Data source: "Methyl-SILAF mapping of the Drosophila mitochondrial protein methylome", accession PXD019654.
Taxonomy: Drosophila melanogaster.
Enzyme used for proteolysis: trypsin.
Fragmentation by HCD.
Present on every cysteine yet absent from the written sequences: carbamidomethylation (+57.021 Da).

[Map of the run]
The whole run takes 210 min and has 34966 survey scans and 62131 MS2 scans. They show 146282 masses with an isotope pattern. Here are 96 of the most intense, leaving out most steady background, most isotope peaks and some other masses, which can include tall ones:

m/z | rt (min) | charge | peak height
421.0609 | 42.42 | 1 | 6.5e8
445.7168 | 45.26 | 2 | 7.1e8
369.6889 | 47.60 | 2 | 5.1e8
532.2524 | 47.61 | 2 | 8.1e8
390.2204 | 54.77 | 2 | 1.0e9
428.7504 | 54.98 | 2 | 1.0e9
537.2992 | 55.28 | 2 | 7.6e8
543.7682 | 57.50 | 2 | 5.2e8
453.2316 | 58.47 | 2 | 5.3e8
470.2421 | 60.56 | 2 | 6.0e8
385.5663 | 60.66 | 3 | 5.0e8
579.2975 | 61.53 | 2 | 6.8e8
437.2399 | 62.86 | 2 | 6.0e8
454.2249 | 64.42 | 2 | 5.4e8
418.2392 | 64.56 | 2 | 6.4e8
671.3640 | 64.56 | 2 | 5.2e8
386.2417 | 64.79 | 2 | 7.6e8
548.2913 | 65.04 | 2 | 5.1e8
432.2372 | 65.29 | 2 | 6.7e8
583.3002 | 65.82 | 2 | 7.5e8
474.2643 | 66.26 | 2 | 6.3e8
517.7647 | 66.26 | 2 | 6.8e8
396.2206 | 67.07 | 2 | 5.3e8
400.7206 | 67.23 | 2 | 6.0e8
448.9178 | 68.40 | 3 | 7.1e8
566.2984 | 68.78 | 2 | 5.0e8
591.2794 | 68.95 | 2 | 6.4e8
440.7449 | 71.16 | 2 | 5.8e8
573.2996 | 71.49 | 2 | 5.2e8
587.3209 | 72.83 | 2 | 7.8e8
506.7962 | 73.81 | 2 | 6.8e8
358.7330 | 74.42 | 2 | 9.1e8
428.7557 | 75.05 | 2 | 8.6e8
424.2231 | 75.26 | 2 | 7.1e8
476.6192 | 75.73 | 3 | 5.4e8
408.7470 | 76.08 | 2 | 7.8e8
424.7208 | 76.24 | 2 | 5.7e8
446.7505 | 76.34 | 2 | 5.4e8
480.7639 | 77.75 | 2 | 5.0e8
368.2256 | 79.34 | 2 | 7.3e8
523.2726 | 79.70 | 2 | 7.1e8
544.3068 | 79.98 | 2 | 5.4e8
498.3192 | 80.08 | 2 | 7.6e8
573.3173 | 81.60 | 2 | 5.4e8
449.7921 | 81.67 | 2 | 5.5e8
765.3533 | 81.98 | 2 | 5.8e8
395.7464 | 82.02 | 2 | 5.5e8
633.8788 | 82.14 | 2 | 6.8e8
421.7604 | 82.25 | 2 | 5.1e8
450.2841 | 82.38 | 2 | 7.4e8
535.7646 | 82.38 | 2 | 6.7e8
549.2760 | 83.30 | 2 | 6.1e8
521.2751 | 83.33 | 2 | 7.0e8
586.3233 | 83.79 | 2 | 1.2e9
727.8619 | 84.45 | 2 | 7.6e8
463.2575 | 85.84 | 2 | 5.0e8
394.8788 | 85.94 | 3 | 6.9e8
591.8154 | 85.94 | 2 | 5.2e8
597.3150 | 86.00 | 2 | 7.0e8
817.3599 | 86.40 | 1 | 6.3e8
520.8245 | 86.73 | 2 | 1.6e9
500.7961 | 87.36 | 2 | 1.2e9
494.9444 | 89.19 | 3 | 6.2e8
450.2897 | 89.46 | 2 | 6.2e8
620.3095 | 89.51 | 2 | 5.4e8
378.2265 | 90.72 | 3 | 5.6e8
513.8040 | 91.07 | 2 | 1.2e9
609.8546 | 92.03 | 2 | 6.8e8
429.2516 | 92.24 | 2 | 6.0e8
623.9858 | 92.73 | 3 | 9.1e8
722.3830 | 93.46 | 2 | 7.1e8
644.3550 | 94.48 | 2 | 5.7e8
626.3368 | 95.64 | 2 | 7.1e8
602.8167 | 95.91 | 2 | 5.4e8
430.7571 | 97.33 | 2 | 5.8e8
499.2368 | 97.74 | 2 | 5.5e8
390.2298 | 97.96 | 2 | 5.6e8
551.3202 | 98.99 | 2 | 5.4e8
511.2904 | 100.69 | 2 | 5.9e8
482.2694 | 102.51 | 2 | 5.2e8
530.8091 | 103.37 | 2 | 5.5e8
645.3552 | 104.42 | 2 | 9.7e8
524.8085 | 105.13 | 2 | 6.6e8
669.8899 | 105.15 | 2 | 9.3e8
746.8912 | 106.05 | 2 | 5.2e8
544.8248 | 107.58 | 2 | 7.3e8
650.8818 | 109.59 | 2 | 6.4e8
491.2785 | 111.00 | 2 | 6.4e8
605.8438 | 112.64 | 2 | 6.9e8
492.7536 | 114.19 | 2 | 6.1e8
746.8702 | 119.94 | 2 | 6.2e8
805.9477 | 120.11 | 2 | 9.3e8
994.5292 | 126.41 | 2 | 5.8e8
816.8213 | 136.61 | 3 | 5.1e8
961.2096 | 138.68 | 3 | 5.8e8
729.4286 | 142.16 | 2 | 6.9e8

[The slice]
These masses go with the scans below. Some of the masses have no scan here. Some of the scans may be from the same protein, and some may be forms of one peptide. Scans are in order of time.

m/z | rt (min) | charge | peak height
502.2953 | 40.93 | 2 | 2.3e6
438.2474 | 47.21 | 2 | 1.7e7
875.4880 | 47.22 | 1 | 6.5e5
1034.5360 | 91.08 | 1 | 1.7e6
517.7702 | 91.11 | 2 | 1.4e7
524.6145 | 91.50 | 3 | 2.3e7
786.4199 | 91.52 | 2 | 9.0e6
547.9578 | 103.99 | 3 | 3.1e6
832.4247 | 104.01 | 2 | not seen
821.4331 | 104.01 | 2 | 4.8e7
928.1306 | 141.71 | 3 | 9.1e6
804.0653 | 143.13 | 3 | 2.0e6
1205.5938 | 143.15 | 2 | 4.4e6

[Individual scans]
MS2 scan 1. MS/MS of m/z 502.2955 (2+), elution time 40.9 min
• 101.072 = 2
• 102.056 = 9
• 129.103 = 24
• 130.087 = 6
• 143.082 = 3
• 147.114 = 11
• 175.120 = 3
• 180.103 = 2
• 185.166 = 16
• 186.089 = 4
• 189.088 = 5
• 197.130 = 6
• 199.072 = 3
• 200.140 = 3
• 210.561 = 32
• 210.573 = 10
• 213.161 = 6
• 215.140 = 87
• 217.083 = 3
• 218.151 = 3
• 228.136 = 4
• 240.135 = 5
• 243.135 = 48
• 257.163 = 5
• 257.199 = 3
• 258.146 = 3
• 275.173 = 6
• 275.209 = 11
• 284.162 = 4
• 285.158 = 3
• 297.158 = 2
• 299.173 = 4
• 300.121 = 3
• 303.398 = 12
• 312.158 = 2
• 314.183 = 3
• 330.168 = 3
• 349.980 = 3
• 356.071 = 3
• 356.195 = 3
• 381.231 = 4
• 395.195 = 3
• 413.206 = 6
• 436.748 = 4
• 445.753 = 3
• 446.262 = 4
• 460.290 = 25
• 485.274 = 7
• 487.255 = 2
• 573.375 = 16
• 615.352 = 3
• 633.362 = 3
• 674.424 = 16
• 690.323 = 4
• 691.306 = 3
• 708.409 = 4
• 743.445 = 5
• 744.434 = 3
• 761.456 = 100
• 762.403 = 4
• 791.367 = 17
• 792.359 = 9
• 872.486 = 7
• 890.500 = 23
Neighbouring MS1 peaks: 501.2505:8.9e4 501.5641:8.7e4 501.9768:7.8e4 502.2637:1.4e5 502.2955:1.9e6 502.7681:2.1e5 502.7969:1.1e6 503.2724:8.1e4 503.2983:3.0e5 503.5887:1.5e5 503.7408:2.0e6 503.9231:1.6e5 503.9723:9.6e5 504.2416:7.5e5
Hits:
#1 LESTIGQKK: 99%
Labelled peaks:
Q immonium: 101.072
E immonium: 102.056
y1-H2O: 129.103
y1-NH3: 130.087
y1: 147.114
internal GQ: 186.089
internal ST: 189.088
internal ES-H2O: 199.072
a2: 215.140
internal ES: 217.083
b2: 243.135
internal QK: 257.163
y2-H2O: 257.199
y2: 275.209
internal IGQ: 299.173
b3-H2O: 312.158
internal GQK: 314.183
b3: 330.168
y7^2+: 381.231
b4-H2O: 413.206
y8-H2O^2+: 436.748
y8^2+: 445.753
y4: 460.290
y5: 573.375
y6: 674.424
y7-H2O: 743.445
y7-NH3: 744.434
y7: 761.456
y8-H2O: 872.486
y8: 890.500

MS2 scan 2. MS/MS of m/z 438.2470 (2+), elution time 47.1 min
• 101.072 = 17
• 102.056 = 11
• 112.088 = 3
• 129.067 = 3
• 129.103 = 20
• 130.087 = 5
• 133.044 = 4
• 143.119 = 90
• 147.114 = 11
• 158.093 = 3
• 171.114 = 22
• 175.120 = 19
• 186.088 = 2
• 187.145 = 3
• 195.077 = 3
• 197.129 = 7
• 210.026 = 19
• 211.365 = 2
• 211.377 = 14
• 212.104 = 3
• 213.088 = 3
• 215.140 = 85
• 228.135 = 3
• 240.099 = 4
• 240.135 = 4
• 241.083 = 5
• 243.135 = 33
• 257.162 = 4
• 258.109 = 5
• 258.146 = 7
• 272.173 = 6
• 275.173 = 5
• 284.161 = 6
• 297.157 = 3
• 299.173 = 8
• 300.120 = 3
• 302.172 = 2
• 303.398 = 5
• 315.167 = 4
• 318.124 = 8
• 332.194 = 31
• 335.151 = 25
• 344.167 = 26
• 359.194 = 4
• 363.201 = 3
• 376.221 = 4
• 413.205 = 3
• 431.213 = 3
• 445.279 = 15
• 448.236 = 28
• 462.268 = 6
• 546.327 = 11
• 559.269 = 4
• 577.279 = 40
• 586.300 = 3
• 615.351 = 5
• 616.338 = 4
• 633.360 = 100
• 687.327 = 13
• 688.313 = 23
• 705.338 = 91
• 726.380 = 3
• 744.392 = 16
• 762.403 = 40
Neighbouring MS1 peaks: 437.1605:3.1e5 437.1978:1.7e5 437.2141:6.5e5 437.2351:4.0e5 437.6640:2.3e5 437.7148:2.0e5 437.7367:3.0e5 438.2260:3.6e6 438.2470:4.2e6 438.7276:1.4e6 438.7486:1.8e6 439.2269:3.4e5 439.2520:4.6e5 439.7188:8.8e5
Relative to scan 1, the neutral mass is about 128.10 Da lighter. Recurring here: that scan's b2 and y1. Shifted by that mass: that scan's y4 to 332.194 (y3 here), y5 to 445.279 (y4 here), y6 to 546.327 (y5 here), y7 to 633.360 (y6 here), y8 to 762.403 (y7 here).
Hits:
#1 LESTIGQK: 99%
Labelled peaks:
Q immonium: 101.072
E immonium: 102.056
y1-H2O: 129.103
y1-NH3: 130.087
y1: 147.114
a2: 215.140
b2: 243.135
y2-H2O: 257.162
y2-NH3: 258.146
y2: 275.173
internal IGQ: 299.173
a3: 302.172
y3-NH3: 315.167
y3: 332.194
internal STIG: 359.194
b4-H2O: 413.205
b4: 431.213
y4: 445.279
y5: 546.327
y6-H2O: 615.351
y6-NH3: 616.338
y6: 633.360
y7-H2O: 744.392
y7: 762.403

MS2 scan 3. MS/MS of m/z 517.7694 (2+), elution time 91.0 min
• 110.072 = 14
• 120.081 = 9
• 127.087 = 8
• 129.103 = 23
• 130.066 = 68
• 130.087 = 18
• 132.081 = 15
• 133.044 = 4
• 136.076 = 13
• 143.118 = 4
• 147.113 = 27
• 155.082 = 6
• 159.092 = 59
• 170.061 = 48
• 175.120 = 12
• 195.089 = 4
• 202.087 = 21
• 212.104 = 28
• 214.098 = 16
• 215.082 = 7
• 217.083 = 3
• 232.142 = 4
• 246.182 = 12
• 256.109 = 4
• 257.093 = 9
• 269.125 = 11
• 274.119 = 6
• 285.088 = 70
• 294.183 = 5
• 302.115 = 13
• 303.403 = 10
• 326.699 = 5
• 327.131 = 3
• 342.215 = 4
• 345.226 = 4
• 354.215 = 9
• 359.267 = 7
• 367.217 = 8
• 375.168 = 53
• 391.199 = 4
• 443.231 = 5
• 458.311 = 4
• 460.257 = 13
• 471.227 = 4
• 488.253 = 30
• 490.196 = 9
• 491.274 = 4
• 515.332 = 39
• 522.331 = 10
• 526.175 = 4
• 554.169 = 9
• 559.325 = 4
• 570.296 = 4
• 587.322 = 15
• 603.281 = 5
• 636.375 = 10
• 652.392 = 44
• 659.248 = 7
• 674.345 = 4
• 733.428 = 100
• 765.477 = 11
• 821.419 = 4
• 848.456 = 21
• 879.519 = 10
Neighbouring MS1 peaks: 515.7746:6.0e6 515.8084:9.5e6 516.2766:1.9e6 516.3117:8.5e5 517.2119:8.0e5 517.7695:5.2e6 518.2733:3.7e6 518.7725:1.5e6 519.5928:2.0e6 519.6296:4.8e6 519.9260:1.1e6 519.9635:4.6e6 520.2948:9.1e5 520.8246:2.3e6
Hits:
#1 WDPNYIVK: 99%
Labelled peaks:
y1-H2O: 129.103
y1-NH3: 130.087
Y immonium: 136.076
y1: 147.113
W immonium: 159.092
y2: 246.182
a2: 274.119
b2: 302.115
internal DPN: 327.131
y3: 359.267
y6^2+: 367.217
internal PNY: 375.168
internal NYI: 391.199
internal PNYI: 488.253
internal DPNY: 490.196
y4: 522.331
internal PNYIV: 587.322
y5: 636.375
b5-NH3: 659.248
y6: 733.428
y7: 848.456

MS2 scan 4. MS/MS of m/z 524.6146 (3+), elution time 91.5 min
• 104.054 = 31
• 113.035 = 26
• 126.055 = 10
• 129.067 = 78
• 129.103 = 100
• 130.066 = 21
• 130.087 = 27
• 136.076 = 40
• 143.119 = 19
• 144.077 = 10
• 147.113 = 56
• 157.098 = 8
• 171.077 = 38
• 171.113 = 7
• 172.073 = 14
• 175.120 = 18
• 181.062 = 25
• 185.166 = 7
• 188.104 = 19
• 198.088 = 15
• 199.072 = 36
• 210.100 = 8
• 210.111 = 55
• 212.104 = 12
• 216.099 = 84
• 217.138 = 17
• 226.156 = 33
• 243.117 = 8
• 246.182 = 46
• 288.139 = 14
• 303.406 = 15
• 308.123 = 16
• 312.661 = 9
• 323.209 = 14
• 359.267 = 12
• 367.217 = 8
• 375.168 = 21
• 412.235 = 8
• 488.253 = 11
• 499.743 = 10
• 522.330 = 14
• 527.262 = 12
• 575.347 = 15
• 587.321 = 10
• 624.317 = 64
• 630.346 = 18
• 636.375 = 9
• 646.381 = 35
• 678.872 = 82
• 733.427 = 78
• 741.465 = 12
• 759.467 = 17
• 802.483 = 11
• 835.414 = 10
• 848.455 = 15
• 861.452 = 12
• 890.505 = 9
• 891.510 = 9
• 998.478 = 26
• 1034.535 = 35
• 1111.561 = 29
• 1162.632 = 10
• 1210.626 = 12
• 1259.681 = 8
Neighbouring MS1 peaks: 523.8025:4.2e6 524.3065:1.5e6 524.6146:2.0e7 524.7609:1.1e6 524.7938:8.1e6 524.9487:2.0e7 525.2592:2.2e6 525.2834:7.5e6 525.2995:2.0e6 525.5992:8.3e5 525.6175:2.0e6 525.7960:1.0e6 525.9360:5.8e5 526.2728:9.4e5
Against scan 3, the neutral mass is about 537.30 Da heavier. Shared peaks include scan 3's y1, y2, y3, y4, y5, y6, y6^2+ and y7.
Hits:
#1 TNPPKWDPNYIVK: 99%
Labelled peaks:
y1-H2O: 129.103
y1-NH3: 130.087
Y immonium: 136.076
y1: 147.113
a2: 188.104
b2-H2O: 198.088
b2-NH3: 199.072
b2: 216.099
y2: 246.182
internal PPK: 323.209
y3: 359.267
y6^2+: 367.217
internal PNY: 375.168
internal PKW: 412.235
internal PNYI: 488.253
y4: 522.330
internal PKWD: 527.262
internal PNYIV: 587.321
internal PPKWD: 624.317
y10^2+: 630.346
y5: 636.375
y11^2+: 678.872
y6: 733.427
y7: 848.455
y8: 1034.535
y9: 1162.632
y10: 1259.681

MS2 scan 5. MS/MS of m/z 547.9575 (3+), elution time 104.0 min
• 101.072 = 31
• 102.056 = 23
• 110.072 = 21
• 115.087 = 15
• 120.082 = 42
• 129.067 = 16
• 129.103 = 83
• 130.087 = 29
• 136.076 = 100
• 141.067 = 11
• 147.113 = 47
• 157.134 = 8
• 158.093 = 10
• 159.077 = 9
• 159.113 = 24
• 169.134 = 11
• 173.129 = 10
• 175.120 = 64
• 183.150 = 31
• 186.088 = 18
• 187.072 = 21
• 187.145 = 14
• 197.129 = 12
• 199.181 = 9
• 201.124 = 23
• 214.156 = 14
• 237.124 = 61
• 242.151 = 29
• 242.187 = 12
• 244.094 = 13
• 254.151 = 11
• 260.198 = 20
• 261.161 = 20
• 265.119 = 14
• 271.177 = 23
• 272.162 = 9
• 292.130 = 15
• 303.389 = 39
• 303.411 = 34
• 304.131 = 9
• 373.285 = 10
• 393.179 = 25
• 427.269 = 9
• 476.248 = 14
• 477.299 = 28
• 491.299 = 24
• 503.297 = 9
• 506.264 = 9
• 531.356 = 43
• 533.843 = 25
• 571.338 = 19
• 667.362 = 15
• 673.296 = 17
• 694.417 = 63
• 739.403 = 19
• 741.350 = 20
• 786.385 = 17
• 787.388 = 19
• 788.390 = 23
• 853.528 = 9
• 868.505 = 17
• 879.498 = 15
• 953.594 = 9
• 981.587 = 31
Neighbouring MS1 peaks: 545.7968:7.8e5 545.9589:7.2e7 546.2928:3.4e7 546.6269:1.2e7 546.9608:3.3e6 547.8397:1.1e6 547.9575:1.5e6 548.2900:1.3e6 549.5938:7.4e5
Hits:
#1 TYQLAGEGQYGTLLK: 99%
Labelled peaks:
Q immonium: 101.072
E immonium: 102.056
y1-H2O: 129.103
y1-NH3: 130.087
Y immonium: 136.076
y1: 147.113
y3^2+: 187.145
a2: 237.124
internal LAG: 242.151
y2-H2O: 242.187
internal GEG: 244.094
internal GTL-H2O: 254.151
y2: 260.198
b2: 265.119
internal GTL: 272.162
y3: 373.285
b3: 393.179
b4: 506.264
y5: 531.356
y6: 694.417
y8: 879.498

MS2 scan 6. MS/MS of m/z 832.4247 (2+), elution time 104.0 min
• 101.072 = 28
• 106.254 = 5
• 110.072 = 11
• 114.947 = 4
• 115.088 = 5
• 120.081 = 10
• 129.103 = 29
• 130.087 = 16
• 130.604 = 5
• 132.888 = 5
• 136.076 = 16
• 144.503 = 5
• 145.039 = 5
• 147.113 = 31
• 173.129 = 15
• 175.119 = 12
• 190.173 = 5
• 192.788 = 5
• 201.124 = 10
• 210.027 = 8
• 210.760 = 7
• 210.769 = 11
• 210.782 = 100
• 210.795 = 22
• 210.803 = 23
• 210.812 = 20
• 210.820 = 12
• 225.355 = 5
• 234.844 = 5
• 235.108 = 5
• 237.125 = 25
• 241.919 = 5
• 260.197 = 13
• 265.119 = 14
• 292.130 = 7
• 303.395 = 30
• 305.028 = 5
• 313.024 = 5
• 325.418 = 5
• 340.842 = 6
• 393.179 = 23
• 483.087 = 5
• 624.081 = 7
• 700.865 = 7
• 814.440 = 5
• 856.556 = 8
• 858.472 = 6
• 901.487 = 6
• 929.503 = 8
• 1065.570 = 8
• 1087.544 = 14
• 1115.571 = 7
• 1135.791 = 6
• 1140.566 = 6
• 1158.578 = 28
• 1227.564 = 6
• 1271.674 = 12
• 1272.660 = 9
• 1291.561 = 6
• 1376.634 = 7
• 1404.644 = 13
Against scan 5, this peptide measures about 21.98 Da heavier. Recurring here: that scan's b2, b3, y1 and y2.
Hits:
#1 TYQLAGEGQYGTLLK and a sodium ion in place of a proton (+21.982 Da), position not fixed by the fragments: 90%
Labelled peaks:
Q immonium: 101.072
y1-H2O: 129.103
y1-NH3: 130.087
Y immonium: 136.076
y1: 147.113
a2: 237.125
y2: 260.197
b2: 265.119
b3: 393.179
y10: 1087.544
y11-H2O: 1140.566
y11: 1158.578
y12: 1271.674
b12: 1291.561
b13: 1404.644

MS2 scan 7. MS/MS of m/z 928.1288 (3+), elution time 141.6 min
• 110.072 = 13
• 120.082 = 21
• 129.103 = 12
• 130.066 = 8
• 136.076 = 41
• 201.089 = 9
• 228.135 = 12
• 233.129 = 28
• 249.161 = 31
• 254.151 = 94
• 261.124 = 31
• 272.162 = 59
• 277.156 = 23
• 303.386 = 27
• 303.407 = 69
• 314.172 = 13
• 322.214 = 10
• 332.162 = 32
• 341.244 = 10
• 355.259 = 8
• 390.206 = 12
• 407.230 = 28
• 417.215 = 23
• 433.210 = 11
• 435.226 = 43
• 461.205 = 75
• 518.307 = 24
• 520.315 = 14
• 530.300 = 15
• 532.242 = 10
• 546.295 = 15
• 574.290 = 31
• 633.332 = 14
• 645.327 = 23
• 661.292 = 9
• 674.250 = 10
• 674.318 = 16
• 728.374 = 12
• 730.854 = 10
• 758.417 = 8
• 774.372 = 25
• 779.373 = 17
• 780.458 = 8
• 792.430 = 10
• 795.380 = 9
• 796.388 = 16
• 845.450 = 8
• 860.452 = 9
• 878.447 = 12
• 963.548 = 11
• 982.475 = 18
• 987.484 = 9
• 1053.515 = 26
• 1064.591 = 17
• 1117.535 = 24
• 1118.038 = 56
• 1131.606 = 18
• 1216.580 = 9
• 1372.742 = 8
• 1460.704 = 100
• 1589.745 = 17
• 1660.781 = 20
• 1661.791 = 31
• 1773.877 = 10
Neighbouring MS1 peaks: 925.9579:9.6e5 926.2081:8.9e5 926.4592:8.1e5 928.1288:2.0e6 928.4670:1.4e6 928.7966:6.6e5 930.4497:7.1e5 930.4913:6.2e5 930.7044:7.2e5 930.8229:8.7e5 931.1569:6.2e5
Hits:
#1 GTLYIPYAEIAEPFYAWYDKNTR with an M+1 precursor: 99%
Labelled peaks:
F immonium: 120.082
Y immonium: 136.076
internal AE: 201.089
internal PY-CO: 233.129
internal LY-CO: 249.161
b3-H2O: 254.151
internal PY: 261.124
b3: 272.162
internal LY: 277.156
internal AEI: 314.172
internal PYA: 332.162
a4: 407.230
b4-H2O: 417.215
b4: 435.226
internal PYAE: 461.205
y4: 518.307
b5-H2O: 530.300
internal PYAEI: 574.290
y5: 633.332
internal PYAEIA: 645.327
y11^2+: 730.854
y6-NH3: 779.373
y12^2+: 795.380
y7: 982.475
y16^2+: 987.484
y8: 1053.515
y18^2+: 1117.535
y18^2+ iso1: 1118.038
y9: 1216.580
y11: 1460.704
y12: 1589.745
y13: 1660.781
y13 iso1: 1661.791
y14: 1773.877

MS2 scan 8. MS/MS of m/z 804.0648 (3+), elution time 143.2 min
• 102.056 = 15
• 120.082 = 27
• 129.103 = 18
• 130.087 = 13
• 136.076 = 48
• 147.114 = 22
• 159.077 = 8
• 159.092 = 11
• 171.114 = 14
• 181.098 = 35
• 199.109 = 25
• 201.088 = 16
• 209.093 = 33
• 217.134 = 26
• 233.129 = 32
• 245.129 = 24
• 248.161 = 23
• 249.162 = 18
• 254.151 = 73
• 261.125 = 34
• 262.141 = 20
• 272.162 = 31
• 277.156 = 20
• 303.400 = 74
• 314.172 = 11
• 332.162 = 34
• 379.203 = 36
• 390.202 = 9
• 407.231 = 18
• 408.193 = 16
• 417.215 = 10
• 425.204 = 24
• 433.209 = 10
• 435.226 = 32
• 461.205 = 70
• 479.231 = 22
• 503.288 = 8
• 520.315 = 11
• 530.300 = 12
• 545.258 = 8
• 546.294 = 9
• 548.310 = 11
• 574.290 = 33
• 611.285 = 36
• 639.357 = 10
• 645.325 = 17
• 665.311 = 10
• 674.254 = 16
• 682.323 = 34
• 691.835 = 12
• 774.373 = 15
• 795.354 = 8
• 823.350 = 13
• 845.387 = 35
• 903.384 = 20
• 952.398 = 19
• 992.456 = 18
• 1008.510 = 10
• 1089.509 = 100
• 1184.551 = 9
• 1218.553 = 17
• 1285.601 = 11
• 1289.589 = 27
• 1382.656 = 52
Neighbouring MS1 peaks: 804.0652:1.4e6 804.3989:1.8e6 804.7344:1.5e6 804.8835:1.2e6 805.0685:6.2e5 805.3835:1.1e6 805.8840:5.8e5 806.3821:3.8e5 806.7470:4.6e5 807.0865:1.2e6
Hits:
#1 GTLYIPYAEIAEPFYAWYDK: 99%
Labelled peaks:
E immonium: 102.056
F immonium: 120.082
y1-H2O: 129.103
y1-NH3: 130.087
Y immonium: 136.076
y1: 147.114
b2: 159.077
W immonium: 159.092
internal AE: 201.088
internal PF-CO: 217.134
internal PY-CO: 233.129
internal PF: 245.129
internal LY-CO: 249.162
b3-H2O: 254.151
internal PY: 261.125
y2: 262.141
b3: 272.162
internal LY: 277.156
internal AEI: 314.172
internal PYA: 332.162
a4: 407.231
internal PFY: 408.193
b4-H2O: 417.215
y3: 425.204
b4: 435.226
internal PYAE: 461.205
internal PFYA: 479.231
a5: 520.315
b5-H2O: 530.300
y8^2+: 545.258
b5: 548.310
internal PYAEI: 574.290
y4: 611.285
internal PYAEIA: 645.325
internal PFYAW: 665.311
y5: 682.323
y6: 845.387
y7: 992.456
b9: 1008.510
y8: 1089.509
y9: 1218.553
y10: 1289.589

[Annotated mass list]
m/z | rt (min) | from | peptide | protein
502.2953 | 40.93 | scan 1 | LESTIGQKK | CtsK1
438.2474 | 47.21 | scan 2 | LESTIGQK | CtsK1
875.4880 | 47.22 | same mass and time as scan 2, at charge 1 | LESTIGQK | CtsK1
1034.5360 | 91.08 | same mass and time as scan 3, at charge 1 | WDPNYIVK | CtsK1
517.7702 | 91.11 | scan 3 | WDPNYIVK | CtsK1
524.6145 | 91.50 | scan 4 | TNPPKWDPNYIVK | CtsK1
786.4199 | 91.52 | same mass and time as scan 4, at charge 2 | TNPPKWDPNYIVK | CtsK1
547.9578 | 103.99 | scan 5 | TYQLAGEGQYGTLLK | CtsK1
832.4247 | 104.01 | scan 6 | TYQLAGEGQYGTLLK with a sodium ion in place of a proton (+21.982 Da); the site is not settled | CtsK1
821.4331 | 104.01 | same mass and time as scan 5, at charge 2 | TYQLAGEGQYGTLLK | CtsK1
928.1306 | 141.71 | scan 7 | GTLYIPYAEIAEPFYAWYDKNTR with an M+1 precursor | CtsK1
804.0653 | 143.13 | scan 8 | GTLYIPYAEIAEPFYAWYDK | CtsK1
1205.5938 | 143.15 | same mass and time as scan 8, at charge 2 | GTLYIPYAEIAEPFYAWYDK | CtsK1

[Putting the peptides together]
- Scans 1, 2, 3, 4, 5, 6, 7 and 8: 7 peptides of 26-29kD-proteinase (CtsK1, Q9V3U6). These scans cover residues 20-55, 68-82 and 138-146 of its 549 residues.